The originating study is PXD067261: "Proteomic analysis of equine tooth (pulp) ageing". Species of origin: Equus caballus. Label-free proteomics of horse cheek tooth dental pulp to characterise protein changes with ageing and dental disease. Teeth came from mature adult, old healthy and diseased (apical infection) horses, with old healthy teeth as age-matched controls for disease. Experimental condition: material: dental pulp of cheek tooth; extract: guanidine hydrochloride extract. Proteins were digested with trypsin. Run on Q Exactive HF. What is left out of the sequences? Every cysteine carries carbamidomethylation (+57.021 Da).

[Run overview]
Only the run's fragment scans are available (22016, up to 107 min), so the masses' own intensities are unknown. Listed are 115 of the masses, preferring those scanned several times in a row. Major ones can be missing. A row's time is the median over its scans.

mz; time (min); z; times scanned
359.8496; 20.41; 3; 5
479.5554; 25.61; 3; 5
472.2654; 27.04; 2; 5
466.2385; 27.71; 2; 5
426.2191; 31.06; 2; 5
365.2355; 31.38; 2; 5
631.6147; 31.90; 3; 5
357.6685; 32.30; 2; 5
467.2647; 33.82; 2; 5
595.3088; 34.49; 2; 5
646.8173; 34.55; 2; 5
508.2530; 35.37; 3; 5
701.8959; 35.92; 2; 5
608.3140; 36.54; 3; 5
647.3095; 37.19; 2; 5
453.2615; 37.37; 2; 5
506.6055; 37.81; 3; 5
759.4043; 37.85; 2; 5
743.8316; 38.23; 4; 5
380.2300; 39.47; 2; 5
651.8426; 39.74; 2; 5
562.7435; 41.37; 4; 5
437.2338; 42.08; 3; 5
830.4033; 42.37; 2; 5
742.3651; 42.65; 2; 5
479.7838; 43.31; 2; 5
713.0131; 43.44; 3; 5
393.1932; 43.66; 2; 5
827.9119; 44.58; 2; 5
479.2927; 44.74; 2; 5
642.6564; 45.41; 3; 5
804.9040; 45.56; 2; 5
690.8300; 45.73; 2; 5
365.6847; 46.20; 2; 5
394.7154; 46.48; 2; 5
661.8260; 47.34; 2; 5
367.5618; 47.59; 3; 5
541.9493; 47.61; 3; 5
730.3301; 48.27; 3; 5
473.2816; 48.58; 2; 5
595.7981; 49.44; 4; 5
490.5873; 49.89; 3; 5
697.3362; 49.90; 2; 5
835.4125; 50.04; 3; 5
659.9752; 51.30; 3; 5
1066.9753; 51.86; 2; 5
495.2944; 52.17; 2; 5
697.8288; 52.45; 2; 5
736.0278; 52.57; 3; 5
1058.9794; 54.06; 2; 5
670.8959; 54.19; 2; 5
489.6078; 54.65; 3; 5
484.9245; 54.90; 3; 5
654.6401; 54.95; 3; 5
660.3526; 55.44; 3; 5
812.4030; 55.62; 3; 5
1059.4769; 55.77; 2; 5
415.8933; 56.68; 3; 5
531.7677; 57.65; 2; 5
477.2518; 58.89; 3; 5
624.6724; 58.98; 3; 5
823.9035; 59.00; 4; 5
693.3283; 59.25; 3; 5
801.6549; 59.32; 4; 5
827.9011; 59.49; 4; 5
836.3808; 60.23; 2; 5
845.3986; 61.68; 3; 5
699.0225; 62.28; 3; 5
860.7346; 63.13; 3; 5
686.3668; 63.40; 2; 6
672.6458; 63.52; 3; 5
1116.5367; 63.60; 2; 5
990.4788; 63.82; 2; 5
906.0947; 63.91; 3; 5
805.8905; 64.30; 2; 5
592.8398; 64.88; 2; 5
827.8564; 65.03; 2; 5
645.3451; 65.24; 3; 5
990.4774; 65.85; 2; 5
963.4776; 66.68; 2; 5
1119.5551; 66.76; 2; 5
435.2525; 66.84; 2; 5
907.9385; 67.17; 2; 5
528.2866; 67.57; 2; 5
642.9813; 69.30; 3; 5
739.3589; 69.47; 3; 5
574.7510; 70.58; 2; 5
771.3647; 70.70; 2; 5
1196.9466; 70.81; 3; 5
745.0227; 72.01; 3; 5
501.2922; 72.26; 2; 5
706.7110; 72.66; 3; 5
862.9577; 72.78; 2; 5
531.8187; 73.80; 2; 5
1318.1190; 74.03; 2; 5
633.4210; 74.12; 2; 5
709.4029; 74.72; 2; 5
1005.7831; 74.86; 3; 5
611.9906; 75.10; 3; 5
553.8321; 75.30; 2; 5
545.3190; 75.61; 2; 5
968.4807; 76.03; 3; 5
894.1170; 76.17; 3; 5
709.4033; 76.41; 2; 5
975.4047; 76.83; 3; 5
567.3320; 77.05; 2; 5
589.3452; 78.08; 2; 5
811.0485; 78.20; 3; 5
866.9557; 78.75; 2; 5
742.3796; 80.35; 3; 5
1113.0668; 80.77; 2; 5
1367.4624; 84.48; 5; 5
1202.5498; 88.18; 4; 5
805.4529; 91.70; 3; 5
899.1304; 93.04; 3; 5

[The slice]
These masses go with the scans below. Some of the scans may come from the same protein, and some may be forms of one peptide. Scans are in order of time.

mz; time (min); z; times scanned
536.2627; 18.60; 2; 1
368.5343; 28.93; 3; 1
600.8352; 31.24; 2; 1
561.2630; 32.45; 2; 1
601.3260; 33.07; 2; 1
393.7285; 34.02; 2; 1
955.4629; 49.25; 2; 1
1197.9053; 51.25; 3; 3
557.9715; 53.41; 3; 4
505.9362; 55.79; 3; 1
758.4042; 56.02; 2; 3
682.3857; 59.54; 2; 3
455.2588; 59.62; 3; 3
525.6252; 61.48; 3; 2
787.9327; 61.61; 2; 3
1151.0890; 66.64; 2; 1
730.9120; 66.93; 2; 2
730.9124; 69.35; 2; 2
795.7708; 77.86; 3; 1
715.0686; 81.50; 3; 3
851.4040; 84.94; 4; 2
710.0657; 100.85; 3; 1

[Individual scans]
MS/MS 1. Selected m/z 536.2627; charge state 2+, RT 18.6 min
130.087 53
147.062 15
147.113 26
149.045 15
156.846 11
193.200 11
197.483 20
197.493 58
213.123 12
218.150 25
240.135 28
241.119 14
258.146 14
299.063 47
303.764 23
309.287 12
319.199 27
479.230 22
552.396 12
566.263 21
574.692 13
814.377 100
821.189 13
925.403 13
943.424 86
What each peak is:
147.113	y(1)+ +K
218.150	y(2)+ +A
319.199	y(3)+ +T
479.230	y(4)+ +C
566.263	y(5)+ +S
814.377	y(7)+ +TF
943.424	y(8)+ +E
258.146	b(2)+ +KE
925.403	b(8)+
130.087	y(1)-NH3+
240.135	b(2)-H2O+
241.119	b(2)-NH3+
Best match: KETFSCTAK
Confidence: 0.99
Source protein: Ig-like domain-containing protein (A0A9L0SDG9)

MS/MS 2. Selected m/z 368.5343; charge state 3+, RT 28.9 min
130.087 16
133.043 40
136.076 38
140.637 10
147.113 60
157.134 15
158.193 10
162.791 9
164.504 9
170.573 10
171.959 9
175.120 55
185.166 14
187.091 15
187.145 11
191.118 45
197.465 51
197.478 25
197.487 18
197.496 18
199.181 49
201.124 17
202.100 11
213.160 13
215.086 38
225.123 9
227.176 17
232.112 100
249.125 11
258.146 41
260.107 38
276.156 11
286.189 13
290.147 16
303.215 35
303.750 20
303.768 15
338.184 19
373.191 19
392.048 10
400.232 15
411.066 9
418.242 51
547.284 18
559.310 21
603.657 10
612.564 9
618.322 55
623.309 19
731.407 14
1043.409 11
What each peak is:
147.113	y(1)+ +K
303.215	y(2)+ +R
418.242	y(3)+ +N(deam)
547.284	y(4)+ +E
618.322	y(5)+ +A
731.407	y(6)+ +L
260.107	b(2)+ +CV
373.191	b(3)+ +L
130.087	y(1)-NH3+
286.189	y(2)-NH3+
400.232	y(3)-H2O+
133.043	a(1)+
232.112	a(2)+
Best match: CVLLAEN(deam)RK
Confidence: 0.98
Source protein: Plasminogen (PLG, A0A9L0SQ87)

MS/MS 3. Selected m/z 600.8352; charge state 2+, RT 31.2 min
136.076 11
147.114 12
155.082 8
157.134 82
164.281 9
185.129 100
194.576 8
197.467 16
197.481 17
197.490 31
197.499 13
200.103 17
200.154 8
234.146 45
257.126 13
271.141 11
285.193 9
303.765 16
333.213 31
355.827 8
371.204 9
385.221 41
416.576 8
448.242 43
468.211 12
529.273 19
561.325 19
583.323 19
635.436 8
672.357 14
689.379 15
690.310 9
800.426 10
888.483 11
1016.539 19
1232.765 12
What each peak is:
147.114	y(1)+ +K
234.146	y(2)+ +S
333.213	y(3)+ +V
448.242	y(4)+ +D
561.325	y(5)+ +I
689.379	y(6)+ +Q
888.483	y(8)+ +AQ
1016.539	y(10)+ +AG
185.129	b(2)+ +LA
672.357	y(6)-NH3+
800.426	y(7)-NH3+
157.134	a(2)+
200.103	int(AQ)
257.126	int(QQ)
271.141	int(AAGA)
Best match: LAAGAQQIDVSK
Confidence: 0.99
Source protein: Plasminogen (PLG, A0A9L0SQ87)

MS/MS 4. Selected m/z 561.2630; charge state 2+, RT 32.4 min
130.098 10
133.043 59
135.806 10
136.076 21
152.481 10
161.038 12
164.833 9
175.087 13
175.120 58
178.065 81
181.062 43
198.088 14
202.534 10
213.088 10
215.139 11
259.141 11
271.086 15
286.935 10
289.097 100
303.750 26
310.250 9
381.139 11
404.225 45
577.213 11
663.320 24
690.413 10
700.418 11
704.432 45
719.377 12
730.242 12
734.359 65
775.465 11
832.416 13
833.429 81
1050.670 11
What each peak is:
175.120	y(1)+ +R
404.225	y(4)+ +GAT
663.320	y(6)+ +GW(ox)
734.359	y(7)+ +A
833.429	y(8)+ +V
289.097	b(2)+ +CQ
259.141	y(2)-NH3+
271.086	b(2)-H2O+
133.043	a(1)+
Best match: CQVAGW(ox)GATR
Confidence: 0.75
Source protein: Azurocidin (AZU1, A0A3Q2HZX9), if the peptide is right

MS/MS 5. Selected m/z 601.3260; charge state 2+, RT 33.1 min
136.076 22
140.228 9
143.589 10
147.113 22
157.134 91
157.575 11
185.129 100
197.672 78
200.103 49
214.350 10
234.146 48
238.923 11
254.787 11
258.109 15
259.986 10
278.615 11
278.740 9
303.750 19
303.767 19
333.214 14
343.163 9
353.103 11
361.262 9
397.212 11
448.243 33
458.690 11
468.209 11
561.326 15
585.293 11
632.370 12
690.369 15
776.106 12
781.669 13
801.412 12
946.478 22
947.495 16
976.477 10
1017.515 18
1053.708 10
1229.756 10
Compared with scan 3, the neutral mass is about 0.98 Da heavier. Recurring here: scan 3's b(2)+, y(1)+, y(2)+, y(3)+, y(4)+ and y(5)+. Moved by the same mass: that scan's y(6)+ to 690.369, y(10)+ to 1017.515.
What each peak is:
147.113	y(1)+ +K
234.146	y(2)+ +S
333.214	y(3)+ +V
448.243	y(4)+ +D
561.326	y(5)+ +I
690.369	y(6)+ +Q(deam)
946.478	y(9)+ +GAQ
1017.515	y(10)+ +A
185.129	b(2)+ +LA
157.134	a(2)+
200.103	int(AQ)
258.109	int(QQ(deam))
Best match: LAAGAQQ(deam)IDVSK
Confidence: 0.98
Source protein: Plasminogen (PLG, A0A9L0SQ87)

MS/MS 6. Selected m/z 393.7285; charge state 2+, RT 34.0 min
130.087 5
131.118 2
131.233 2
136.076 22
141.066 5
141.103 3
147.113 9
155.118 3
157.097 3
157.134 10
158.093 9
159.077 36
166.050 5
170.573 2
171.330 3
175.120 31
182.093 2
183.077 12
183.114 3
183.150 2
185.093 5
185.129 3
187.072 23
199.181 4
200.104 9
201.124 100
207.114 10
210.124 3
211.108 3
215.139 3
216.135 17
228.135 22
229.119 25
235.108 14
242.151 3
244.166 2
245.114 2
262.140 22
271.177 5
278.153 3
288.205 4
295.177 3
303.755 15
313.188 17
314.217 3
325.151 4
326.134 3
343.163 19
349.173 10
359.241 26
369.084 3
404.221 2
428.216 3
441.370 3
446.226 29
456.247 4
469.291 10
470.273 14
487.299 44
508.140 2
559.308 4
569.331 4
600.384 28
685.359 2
What each peak is:
175.120	y(1)+ +R
288.205	y(2)+ +L
359.241	y(3)+ +A
487.299	y(4)+ +Q
600.384	y(5)+ +L
187.072	b(2)+ +GE
428.216	b(4)+ +LQ
158.093	y(1)-NH3+
271.177	y(2)-NH3+
469.291	y(4)-H2O+
470.273	y(4)-NH3+
159.077	a(2)+
313.188	int(LQA)
Best match: GELQALR
Confidence: 0.98
Source protein: Plectin (PLEC, A0A9L0RSR0)

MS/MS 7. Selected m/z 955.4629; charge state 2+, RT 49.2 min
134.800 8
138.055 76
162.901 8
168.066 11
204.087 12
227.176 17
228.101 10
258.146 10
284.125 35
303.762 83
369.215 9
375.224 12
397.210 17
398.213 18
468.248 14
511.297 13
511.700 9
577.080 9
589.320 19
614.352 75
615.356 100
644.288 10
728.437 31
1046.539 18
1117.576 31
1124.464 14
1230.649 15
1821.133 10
What each peak is:
375.224	y(3)+ +VEK
589.320	y(5)+ +DV
1046.539	y(10)+
1117.576	y(11)+ +A
1230.649	y(12)+ +L
258.146	y(2)-H2O+
228.101	b(3)-H2O+
Best match: TSGSEM(ox)ALASGDVVDVVEK
Confidence: 0.90
Source protein: Neutrophil cytosolic factor 1 (NCF1, A0A9L0QYV6)

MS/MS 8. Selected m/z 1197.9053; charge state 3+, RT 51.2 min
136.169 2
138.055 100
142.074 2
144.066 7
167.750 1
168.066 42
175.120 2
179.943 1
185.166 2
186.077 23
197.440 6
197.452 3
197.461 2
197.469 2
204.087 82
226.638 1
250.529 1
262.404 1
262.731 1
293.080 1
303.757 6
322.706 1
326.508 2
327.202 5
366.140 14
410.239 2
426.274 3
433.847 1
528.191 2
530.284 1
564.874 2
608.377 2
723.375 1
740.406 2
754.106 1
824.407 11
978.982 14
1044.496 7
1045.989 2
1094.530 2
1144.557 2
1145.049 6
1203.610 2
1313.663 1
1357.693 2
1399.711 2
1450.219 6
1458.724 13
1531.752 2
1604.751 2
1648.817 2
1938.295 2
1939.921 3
What each peak is:
175.120	y(1)+ +R
1203.610	y(11)+
824.407	y(14)++ +QCR
978.982	y(17)++ +PPD
1044.496	y(18)++ +M
1144.557	y(20)++ +TV
327.202	b(3)+ +VLN
426.274	b(4)+ +V
1939.921	y(17)-NH3+
608.377	b(6)-H2O+
740.406	b(7)-NH3+
185.166	a(2)+
138.055	HexNAc fragment
144.066	HexNAc fragment
168.066	HexNAc-2H2O
186.077	HexNAc-H2O
204.087	HexNAc
366.140	HexHexNAc
528.191	Hex2HexNAc
1094.530	Y3+++
1458.724	Y1++
1531.752	Y1+Fuc++
1145.049	y(20)++ isotope
Best match: VLN(HexNAc2Hex2Fuc1)VTVMPPDQCRPNSVCTGVLTR isolated at M+2
Confidence: 0.90
Source protein: Azurocidin (AZU1, A0A3Q2HZX9)

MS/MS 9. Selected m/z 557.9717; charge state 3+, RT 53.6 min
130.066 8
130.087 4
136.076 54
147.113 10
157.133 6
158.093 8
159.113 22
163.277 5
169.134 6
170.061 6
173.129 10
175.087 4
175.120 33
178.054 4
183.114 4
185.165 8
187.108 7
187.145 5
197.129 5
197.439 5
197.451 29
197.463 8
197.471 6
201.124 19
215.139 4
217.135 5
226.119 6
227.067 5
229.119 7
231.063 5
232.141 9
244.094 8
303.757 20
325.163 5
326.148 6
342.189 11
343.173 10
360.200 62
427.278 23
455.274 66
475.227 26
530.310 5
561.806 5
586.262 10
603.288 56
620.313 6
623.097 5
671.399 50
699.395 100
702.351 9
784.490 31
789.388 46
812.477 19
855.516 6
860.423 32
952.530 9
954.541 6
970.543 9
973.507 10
What each peak is:
175.120	y(1)+ +R
232.141	y(2)+ +G
360.200	y(3)+ +Q
475.227	y(4)+ +D
603.288	y(5)+ +Q
702.351	y(6)+ +V
789.388	y(7)+ +S
860.423	y(8)+ +A
973.507	y(9)+ +L
342.189	b(3)+ +RGQ
455.274	b(4)+ +L
699.395	b(6)+ +PF
812.477	b(7)+ +L
970.543	b(9)+ +AS
158.093	y(1)-NH3+
343.173	y(3)-NH3+
586.262	y(5)-NH3+
325.163	b(3)-NH3+
952.530	b(9)-H2O+
427.278	a(4)+
671.399	a(6)+
159.113	int(SV-CO)
187.108	int(SV)
244.094	int(QD)
Best match: RGQLPFLASVQDQGR
Confidence: 0.99
Source protein: Azurocidin (AZU1, A0A3Q2HZX9)

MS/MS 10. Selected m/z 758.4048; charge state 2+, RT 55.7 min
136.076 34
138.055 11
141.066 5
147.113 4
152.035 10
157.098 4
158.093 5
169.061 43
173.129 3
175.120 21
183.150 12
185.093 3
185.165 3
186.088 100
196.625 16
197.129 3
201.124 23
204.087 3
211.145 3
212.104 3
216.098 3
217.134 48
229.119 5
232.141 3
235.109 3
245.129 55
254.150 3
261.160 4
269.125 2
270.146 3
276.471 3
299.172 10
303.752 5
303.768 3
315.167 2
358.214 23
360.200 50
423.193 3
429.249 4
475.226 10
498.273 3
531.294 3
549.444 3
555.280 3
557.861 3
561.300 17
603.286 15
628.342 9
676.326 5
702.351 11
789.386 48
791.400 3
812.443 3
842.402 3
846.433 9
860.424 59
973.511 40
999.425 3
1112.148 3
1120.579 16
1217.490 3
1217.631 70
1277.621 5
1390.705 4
Compared with scan 9, the neutral mass is about 156.10 Da lighter. The peaks in common include scan 9's y(2)+, y(3)+, y(4)+, y(5)+, y(6)+, y(7)+, y(8)+ and y(9)+. Moved by the same mass: scan 9's b(3)+ to 186.088 (b(2)+ here), b(4)+ to 299.172 (b(3)+ here).
What each peak is:
175.120	y(1)+ +R
232.141	y(2)+ +G
360.200	y(3)+ +Q
475.226	y(4)+ +D
603.286	y(5)+ +Q
702.351	y(6)+ +V
789.386	y(7)+ +S
860.424	y(8)+ +A
973.511	y(9)+ +L
1120.579	y(10)+ +F
1217.631	y(11)+ +P
186.088	b(2)+ +GQ
299.172	b(3)+ +L
169.061	b(2)-NH3+
158.093	a(2)+
183.150	int(LP-CO)
211.145	int(LP)
217.134	int(PF-CO)
245.129	int(PF)
261.160	int(FL)
315.167	int(SVQ)
358.214	int(LPF)
429.249	int(PFLA)
Best match: GQLPFLASVQDQGR
Confidence: 0.99
Source protein: Azurocidin (AZU1, A0A3Q2HZX9)

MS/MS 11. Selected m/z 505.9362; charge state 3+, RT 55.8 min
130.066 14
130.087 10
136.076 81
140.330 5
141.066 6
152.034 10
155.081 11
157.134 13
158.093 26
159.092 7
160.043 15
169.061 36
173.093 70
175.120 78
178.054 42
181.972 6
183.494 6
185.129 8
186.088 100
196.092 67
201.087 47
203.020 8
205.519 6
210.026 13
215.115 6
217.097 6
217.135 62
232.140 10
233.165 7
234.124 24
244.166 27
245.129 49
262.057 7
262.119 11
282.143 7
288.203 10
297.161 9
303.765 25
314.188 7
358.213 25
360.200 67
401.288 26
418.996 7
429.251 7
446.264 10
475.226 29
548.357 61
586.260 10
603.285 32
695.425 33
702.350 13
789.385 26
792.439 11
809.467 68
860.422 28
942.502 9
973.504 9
Same neutral mass as scan 10, in a different charge state and at about the same time. Recurring here: that scan's y(2)+, y(3)+, y(4)+, y(5)+, y(6)+, y(7)+, y(8)+ and y(9)+.
What each peak is:
175.120	y(1)+ +R
232.140	y(2)+ +G
360.200	y(3)+ +Q
475.226	y(4)+ +D
603.285	y(5)+ +Q
702.350	y(6)+ +V
789.385	y(7)+ +S
860.422	y(8)+ +A
973.504	y(9)+ +L
186.088	b(2)+ +GQ
215.115	y(2)-NH3+
586.260	y(5)-NH3+
169.061	b(2)-NH3+
282.143	b(3)-NH3+
158.093	a(2)+
358.213	int(LPF)
429.251	int(PFLA)
Best match: GQLPFLASVQDQGR
Confidence: 0.99
Source protein: Azurocidin (AZU1, A0A3Q2HZX9)

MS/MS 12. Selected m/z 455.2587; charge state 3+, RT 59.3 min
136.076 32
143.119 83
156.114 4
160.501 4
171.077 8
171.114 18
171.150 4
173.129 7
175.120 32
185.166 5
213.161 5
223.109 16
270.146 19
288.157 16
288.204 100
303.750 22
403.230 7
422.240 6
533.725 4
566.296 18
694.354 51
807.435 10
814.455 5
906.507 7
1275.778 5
What each peak is:
175.120	y(1)+ +R
288.204	y(2)+ +L
403.230	y(3)+ +D
566.296	y(4)+ +Y
694.354	y(6)+ +GA
807.435	y(7)+ +L
906.507	y(8)+ +V
171.114	b(2)+ +GI
143.119	a(2)+
185.166	int(VL-CO)
213.161	int(VL)
270.146	int(STV-H2O)
288.157	int(STV)
136.076	imm. Y
Best match: GISTVVLGAYDLR
Confidence: 0.99
Source protein: Azurocidin (AZU1, A0A3Q2HZX9)

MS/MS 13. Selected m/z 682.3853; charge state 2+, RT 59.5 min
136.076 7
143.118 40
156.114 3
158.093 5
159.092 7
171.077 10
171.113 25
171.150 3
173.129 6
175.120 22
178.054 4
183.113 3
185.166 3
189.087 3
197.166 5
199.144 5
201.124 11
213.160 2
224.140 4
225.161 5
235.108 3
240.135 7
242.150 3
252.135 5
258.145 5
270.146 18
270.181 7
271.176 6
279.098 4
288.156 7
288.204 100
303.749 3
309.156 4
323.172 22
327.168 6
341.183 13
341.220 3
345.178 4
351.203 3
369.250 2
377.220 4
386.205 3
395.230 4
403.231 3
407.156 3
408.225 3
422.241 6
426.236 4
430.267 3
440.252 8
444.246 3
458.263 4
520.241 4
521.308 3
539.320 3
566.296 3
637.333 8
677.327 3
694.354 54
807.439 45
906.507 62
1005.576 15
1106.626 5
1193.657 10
Same neutral mass as scan 12, in a different charge state and at about the same time. Shared peaks include that scan's b(2)+, y(1)+, y(2)+, y(3)+, y(4)+, y(6)+, y(7)+ and y(8)+.
What each peak is:
175.120	y(1)+ +R
288.204	y(2)+ +L
403.231	y(3)+ +D
566.296	y(4)+ +Y
637.333	y(5)+ +A
694.354	y(6)+ +G
807.439	y(7)+ +L
906.507	y(8)+ +V
1005.576	y(9)+ +V
1106.626	y(10)+ +T
1193.657	y(11)+ +S
171.113	b(2)+ +GI
258.145	b(3)+ +S
458.263	b(5)+ +TV
158.093	y(1)-NH3+
271.176	y(2)-NH3+
386.205	y(3)-NH3+
677.327	y(6)-NH3+
240.135	b(3)-H2O+
341.183	b(4)-H2O+
440.252	b(5)-H2O+
539.320	b(6)-H2O+
143.118	a(2)+
430.267	a(5)+
171.077	int(ST-H2O)
171.150	int(VV-CO)
173.129	int(IS-CO)
183.113	int(IS-H2O)
185.166	int(VL-CO)
189.087	int(ST)
199.144	int(VV)
201.124	int(IS)
213.160	int(VL)
235.108	int(AY)
242.150	int(LGA)
270.146	int(STV-H2O)
270.181	int(VLG)
279.098	int(YD)
288.156	int(STV)
341.220	int(VLGA)
369.250	int(VVLG)
407.156	int(GAYD)
136.076	imm. Y
Best match: GISTVVLGAYDLR
Confidence: 0.99
Source protein: Azurocidin (AZU1, A0A3Q2HZX9)

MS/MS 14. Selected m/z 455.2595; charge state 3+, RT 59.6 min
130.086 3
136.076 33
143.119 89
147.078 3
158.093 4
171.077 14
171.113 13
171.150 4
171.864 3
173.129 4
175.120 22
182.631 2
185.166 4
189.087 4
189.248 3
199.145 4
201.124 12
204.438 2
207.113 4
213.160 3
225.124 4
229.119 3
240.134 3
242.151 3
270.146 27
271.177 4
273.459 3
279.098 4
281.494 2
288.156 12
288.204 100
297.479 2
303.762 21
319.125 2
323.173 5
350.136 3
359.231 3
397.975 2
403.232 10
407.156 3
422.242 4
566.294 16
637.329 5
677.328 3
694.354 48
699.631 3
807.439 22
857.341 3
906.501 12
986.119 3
The same neutral mass as scan 13, in a different charge state and at about the same time. The peaks in common include that scan's y(1)+, y(2)+, y(3)+, y(4)+, y(5)+, y(6)+, y(7)+ and y(8)+.
What each peak is:
175.120	y(1)+ +R
288.204	y(2)+ +L
403.232	y(3)+ +D
566.294	y(4)+ +Y
637.329	y(5)+ +A
694.354	y(6)+ +G
807.439	y(7)+ +L
906.501	y(8)+ +V
171.113	b(2)+ +GI
158.093	y(1)-NH3+
271.177	y(2)-NH3+
677.328	y(6)-NH3+
240.134	b(3)-H2O+
143.119	a(2)+
171.077	int(ST-H2O)
171.150	int(VV-CO)
173.129	int(IS-CO)
185.166	int(VL-CO)
189.087	int(ST)
199.145	int(VV)
201.124	int(IS)
213.160	int(VL)
229.119	int(DL)
242.151	int(LGA)
270.146	int(STV-H2O)
279.098	int(YD)
288.156	int(STV)
350.136	int(AYD)
407.156	int(GAYD)
136.076	imm. Y
Best match: GISTVVLGAYDLR
Confidence: 0.99
Source protein: Azurocidin (AZU1, A0A3Q2HZX9)

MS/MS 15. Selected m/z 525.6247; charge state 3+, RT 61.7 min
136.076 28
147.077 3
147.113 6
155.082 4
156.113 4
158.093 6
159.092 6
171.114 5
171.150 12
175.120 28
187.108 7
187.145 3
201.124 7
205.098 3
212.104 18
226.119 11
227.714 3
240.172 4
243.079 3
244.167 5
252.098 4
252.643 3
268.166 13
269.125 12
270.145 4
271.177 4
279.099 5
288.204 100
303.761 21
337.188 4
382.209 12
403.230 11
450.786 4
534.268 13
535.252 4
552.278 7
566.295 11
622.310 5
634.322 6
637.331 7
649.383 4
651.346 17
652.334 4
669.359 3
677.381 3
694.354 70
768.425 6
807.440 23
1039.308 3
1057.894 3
Compared with scan 14, the neutral mass is about 211.10 Da heavier. The peaks in common include scan 14's y(1)+, y(2)+, y(3)+, y(4)+, y(5)+, y(6)+ and y(7)+. Moved by the same mass: that scan's b(2)+ to 382.209 (b(4)+ here).
What each peak is:
175.120	y(1)+ +R
288.204	y(2)+ +L
403.230	y(3)+ +D
566.295	y(4)+ +Y
637.331	y(5)+ +A
694.354	y(6)+ +G
807.440	y(7)+ +L
212.104	b(2)+ +NP
269.125	b(3)+ +G
382.209	b(4)+ +I
669.359	b(7)+ +STV
768.425	b(8)+ +V
158.093	y(1)-NH3+
271.177	y(2)-NH3+
252.098	b(3)-NH3+
552.278	b(6)-H2O+
651.346	b(7)-H2O+
652.334	b(7)-NH3+
155.082	int(PG)
171.114	int(GI)
201.124	int(IS)
268.166	int(PGI)
279.099	int(YD)
136.076	imm. Y
Best match: NPGISTVVLGAYDLR
Confidence: 0.99
Source protein: Azurocidin (AZU1, A0A3Q2HZX9)

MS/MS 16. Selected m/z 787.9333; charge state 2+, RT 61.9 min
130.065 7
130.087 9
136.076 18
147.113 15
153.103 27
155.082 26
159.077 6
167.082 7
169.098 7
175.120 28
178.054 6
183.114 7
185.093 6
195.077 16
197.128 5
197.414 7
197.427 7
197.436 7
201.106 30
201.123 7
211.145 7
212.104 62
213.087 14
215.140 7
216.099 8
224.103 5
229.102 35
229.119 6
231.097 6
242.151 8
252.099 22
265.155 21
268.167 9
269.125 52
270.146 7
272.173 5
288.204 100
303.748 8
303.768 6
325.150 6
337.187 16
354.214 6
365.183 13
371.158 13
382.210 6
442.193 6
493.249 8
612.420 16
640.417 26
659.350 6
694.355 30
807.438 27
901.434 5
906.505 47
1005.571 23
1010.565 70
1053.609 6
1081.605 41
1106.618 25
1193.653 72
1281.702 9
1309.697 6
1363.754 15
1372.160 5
The same neutral mass as scan 15, in a different charge state and at about the same time. The peaks in common include that scan's b(2)+, b(3)+, b(4)+, y(1)+, y(2)+, y(6)+ and y(7)+.
What each peak is:
175.120	y(1)+ +R
288.204	y(2)+ +L
694.355	y(6)+
807.438	y(7)+ +L
906.505	y(8)+ +V
1005.571	y(9)+ +V
1106.618	y(10)+ +T
1193.653	y(11)+ +S
1363.754	y(13)+ +GI
212.104	b(2)+ +NP
269.125	b(3)+ +G
382.210	b(4)+ +I
195.077	b(2)-NH3+
252.099	b(3)-NH3+
365.183	b(4)-NH3+
354.214	a(4)+
155.082	int(PG)
183.114	int(IS-H2O)
201.123	int(IS)
229.119	int(DL)
242.151	int(LGA)
268.167	int(PGI)
136.076	imm. Y
Best match: NPGISTVVLGAYDLR
Confidence: 0.99
Source protein: Azurocidin (AZU1, A0A3Q2HZX9)

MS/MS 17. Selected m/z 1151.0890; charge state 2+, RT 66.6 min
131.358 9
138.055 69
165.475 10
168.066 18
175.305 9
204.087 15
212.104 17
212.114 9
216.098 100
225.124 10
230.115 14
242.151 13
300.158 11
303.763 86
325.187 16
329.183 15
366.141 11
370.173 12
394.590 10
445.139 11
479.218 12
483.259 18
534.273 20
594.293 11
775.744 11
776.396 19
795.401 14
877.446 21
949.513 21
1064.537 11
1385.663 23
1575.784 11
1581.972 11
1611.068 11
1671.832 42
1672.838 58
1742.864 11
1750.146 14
What each peak is: no ion series assigned
Best match: unknown
Seems to contain ions of: SQLQTAPPEWTALTEIQQMK (2+, m/z 1150.59): b(2)+ 216.098, b(3)+ 329.183, y(4)+ 534.273, y(6)+ 776.396, y(7)+ 877.446, y(14)+ 1671.832

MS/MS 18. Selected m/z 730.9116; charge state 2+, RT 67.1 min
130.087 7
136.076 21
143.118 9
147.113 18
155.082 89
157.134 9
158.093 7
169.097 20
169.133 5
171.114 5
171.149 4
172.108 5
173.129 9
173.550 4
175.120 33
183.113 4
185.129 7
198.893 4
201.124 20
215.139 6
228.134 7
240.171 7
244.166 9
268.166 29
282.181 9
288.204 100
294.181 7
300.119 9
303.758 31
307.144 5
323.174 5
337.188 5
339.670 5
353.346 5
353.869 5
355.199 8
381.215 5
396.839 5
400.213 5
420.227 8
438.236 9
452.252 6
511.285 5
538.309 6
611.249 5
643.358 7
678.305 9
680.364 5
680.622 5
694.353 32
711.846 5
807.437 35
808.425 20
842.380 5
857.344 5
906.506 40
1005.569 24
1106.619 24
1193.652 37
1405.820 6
Relative to scan 14, the neutral mass is about 97.05 Da heavier. The peaks in common include scan 14's y(1)+, y(2)+, y(6)+, y(7)+ and y(8)+. Shifted by that mass: that scan's b(2)+ to 268.166 (b(3)+ here).
What each peak is:
175.120	y(1)+ +R
288.204	y(2)+ +L
694.353	y(6)+
807.437	y(7)+ +L
906.506	y(8)+ +V
1005.569	y(9)+ +V
1106.619	y(10)+ +T
1193.652	y(11)+ +S
155.082	b(2)+ +PG
268.166	b(3)+ +I
355.199	b(4)+ +S
158.093	y(1)-NH3+
337.188	b(4)-H2O+
438.236	b(5)-H2O+
240.171	a(3)+
143.118	int(GI-CO)
171.114	int(GI)
173.129	int(IS-CO)
183.113	int(IS-H2O)
201.124	int(IS)
136.076	imm. Y
Best match: PGISTVVLGAYDLR
Confidence: 0.99
Source protein: Azurocidin (AZU1, A0A3Q2HZX9)

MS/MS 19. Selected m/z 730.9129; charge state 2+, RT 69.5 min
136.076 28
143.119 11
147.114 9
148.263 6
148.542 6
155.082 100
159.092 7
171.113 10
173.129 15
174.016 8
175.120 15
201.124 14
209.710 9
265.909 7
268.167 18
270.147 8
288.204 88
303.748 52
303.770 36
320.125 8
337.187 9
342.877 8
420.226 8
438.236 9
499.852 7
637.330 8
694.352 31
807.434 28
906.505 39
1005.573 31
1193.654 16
The same precursor as scan 18, but 2 min later. Shared peaks include scan 18's b(3)+, y(1)+, y(2)+, y(6)+, y(7)+, y(8)+, y(9)+ and y(11)+.
What each peak is:
175.120	y(1)+ +R
288.204	y(2)+ +L
637.330	y(5)+ +AYD
694.352	y(6)+ +G
807.434	y(7)+ +L
906.505	y(8)+ +V
1005.573	y(9)+ +V
1193.654	y(11)+ +ST
155.082	b(2)+ +PG
268.167	b(3)+ +I
337.187	b(4)-H2O+
438.236	b(5)-H2O+
143.119	int(GI-CO)
171.113	int(GI)
173.129	int(IS-CO)
201.124	int(IS)
136.076	imm. Y
Best match: PGISTVVLGAYDLR
Confidence: 0.99
Source protein: Azurocidin (AZU1, A0A3Q2HZX9)

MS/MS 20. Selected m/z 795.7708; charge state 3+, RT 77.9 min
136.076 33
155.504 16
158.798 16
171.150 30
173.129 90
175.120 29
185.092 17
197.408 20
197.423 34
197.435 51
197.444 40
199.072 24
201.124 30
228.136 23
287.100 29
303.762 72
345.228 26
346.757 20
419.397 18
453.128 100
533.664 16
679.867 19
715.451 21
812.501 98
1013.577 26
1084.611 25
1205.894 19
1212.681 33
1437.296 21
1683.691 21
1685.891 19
What each peak is:
175.120	y(1)+ +R
345.228	y(3)+ +GL
715.451	y(7)+
812.501	y(8)+ +P
1013.577	y(10)+ +NS
1084.611	y(11)+ +A
1212.681	y(12)+ +Q
201.124	b(2)+ +SI
173.129	a(2)+
287.100	int(DNG)
Best match: SIDNGVFVQLVQANSPASLVGLR isolated at M+1
Confidence: 0.55
Other possibilities: SIDN(deam)GVFVQLVQANSPASLVGLR [0.30]
Source protein: Syndecan binding protein (SDCBP, A0A9L0T830)

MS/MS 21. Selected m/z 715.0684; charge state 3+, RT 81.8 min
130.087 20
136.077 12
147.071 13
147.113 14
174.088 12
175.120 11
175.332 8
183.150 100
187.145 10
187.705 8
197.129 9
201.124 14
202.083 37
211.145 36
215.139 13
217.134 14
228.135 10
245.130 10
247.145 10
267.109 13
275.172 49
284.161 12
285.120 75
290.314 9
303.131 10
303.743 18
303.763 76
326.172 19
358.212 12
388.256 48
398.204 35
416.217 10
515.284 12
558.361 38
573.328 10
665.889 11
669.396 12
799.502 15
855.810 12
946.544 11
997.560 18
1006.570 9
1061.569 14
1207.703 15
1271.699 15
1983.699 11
What each peak is:
147.113	y(1)+ +K
275.172	y(3)+ +GA
388.256	y(4)+ +I
558.361	y(6)+ +GI
799.502	y(8)+ +LQ
946.544	y(9)+ +M(ox)
1061.569	y(10)+ +D
1271.699	y(12)+ +PI
202.083	b(2)+ +NS
303.131	b(3)+ +T
416.217	b(4)+ +I
515.284	b(5)+ +V
130.087	y(1)-NH3+
201.124	y(2)-NH3+
669.396	y(7)-NH3+
1207.703	y(12)-CH4SO+
1006.570	y(19)-NH3++
285.120	b(3)-H2O+
398.204	b(4)-H2O+
174.088	a(2)+
183.150	int(PL-CO)
187.145	int(TI-CO)
197.129	int(TI-H2O)
211.145	int(PL)
215.139	int(TI)
217.134	int(FP-CO)
245.130	int(FP)
247.145	int(VF)
326.172	int(PID)
358.212	int(FPL)
Best match: NSTIVFPLPIDM(ox)LQGIIGAK
Confidence: 0.99
Source protein: Stomatin (STOM, F6RA08)

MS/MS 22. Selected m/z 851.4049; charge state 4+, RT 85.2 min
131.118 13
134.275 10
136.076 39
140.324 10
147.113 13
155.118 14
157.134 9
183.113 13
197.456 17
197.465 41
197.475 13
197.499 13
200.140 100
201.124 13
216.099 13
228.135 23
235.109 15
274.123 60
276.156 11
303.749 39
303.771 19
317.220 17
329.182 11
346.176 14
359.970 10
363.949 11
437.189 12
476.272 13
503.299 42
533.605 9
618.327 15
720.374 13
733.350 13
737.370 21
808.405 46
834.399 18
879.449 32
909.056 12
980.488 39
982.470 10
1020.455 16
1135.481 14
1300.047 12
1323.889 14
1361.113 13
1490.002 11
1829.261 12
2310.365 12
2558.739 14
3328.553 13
What each peak is:
147.113	y(1)+ +K
317.220	y(3)+ +GI
503.299	y(4)+ +W
618.327	y(5)+ +D
733.350	y(6)+ +D
834.399	y(7)+ +T
1020.455	y(9)+ +DA
1135.481	y(10)+ +D
228.135	b(2)+ +NL
982.470	b(17)-NH3++
200.140	a(2)+
329.182	int(LSQ)
Best match: NLSQILSDREEIAHN(deam)MQATLDDATDDWGIK isolated at M+2
Confidence: 0.55
Other possibilities: NLSQILSDREEIAHNMQ(deam)ATLDDATDDWGIK isolated at M+2 [0.15]; NLSQ(deam)ILSDREEIAHNMQATLDDATDDWGIK isolated at M+2 [0.10]; NLSQILSDREEIAHNMQATLDDATDDWGIK isolated at M+3 [0.10]
Source protein: Stomatin (STOM, F6RA08)

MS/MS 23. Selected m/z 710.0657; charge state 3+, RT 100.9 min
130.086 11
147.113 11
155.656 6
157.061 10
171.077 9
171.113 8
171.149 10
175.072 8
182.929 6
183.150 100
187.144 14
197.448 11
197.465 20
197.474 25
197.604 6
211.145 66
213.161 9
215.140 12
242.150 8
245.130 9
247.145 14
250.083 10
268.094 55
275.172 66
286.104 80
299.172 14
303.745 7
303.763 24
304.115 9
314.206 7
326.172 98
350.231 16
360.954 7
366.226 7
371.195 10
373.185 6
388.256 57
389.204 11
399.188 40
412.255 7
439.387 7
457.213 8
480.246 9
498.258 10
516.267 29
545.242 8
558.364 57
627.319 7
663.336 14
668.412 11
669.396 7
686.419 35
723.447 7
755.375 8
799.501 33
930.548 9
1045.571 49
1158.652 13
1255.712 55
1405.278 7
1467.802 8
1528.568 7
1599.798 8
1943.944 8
Compared with scan 21, this peptide measures about 15.01 Da lighter. Shared peaks include that scan's y(1)+, y(3)+, y(4)+, y(6)+ and y(8)+.
What each peak is:
147.113	y(1)+ +K
275.172	y(3)+ +GA
388.256	y(4)+ +I
558.364	y(6)+ +GI
686.419	y(7)+ +Q
799.501	y(8)+ +L
930.548	y(9)+ +M
1045.571	y(10)+ +D
1158.652	y(11)+ +I
1255.712	y(12)+ +P
304.115	b(3)+ +N(deam)ST
516.267	b(5)+ +IV
663.336	b(6)+ +F
130.086	y(1)-NH3+
669.396	y(7)-NH3+
286.104	b(3)-H2O+
399.188	b(4)-H2O+
498.258	b(5)-H2O+
175.072	a(2)+
171.113	int(GI)
183.150	int(PL-CO)
187.144	int(TI-CO)
211.145	int(PL)
213.161	int(IV)
215.140	int(TI)
242.150	int(LQ)
245.130	int(FP)
247.145	int(VF)
299.172	int(LQG)
314.206	int(TIV)
326.172	int(PID)
412.255	int(LQGI)
457.213	int(PIDM)
Best match: N(deam)STIVFPLPIDMLQGIIGAK
Confidence: 0.98
Source protein: Stomatin (STOM, F6RA08)

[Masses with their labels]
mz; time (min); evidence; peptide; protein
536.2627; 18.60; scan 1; KETFSCTAK; Ig-like domain-containing protein (A0A9L0SDG9)
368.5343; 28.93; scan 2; CVLLAEN(deam)RK; PLG
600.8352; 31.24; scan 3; LAAGAQQIDVSK; PLG
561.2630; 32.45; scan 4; CQVAGW(ox)GATR (uncertain); AZU1, if the peptide is right
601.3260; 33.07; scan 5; LAAGAQQ(deam)IDVSK; PLG
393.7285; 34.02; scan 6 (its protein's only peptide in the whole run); GELQALR; PLEC (rests on one peptide)
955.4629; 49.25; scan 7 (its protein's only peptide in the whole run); TSGSEM(ox)ALASGDVVDVVEK; NCF1 (rests on one peptide)
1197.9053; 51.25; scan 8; VLN(HexNAc2Hex2Fuc1)VTVMPPDQCRPNSVCTGVLTR isolated at M+2; AZU1
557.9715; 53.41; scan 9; RGQLPFLASVQDQGR; AZU1
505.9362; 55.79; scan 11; GQLPFLASVQDQGR; AZU1
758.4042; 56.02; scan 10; GQLPFLASVQDQGR; AZU1
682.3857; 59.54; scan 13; GISTVVLGAYDLR; AZU1
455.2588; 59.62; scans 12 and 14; GISTVVLGAYDLR; AZU1
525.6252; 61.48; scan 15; NPGISTVVLGAYDLR; AZU1
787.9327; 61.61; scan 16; NPGISTVVLGAYDLR; AZU1
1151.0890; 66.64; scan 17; unlabelled; -
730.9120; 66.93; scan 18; PGISTVVLGAYDLR; AZU1
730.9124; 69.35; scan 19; PGISTVVLGAYDLR; AZU1
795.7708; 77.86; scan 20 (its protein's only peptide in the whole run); SIDNGVFVQLVQANSPASLVGLR isolated at M+1 (uncertain); SDCBP (rests on one peptide)
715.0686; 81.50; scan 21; NSTIVFPLPIDM(ox)LQGIIGAK; STOM
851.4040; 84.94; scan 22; NLSQILSDREEIAHN(deam)MQATLDDATDDWGIK isolated at M+2 (uncertain); STOM
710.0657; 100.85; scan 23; N(deam)STIVFPLPIDMLQGIIGAK; STOM

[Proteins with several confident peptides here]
- Scans 2, 3 and 5: 2 peptides of Plasminogen (PLG, A0A9L0SQ87). These scans cover residues 140-148 and 713-724 of its 878 residues.
- Scans 8, 9, 10, 11, 12, 13, 14, 15, 16, 18 and 19: 6 peptides of Azurocidin (AZU1, A0A3Q2HZX9). These scans cover residues 35-49, 73-87 and 168-191 of its 262 residues. Scan 4 may belong here too.
- Scans 21, 22 and 23: 2 peptides of Stomatin (STOM, F6RA08). These scans cover residues 159-188 and 264-283 of its 284 residues.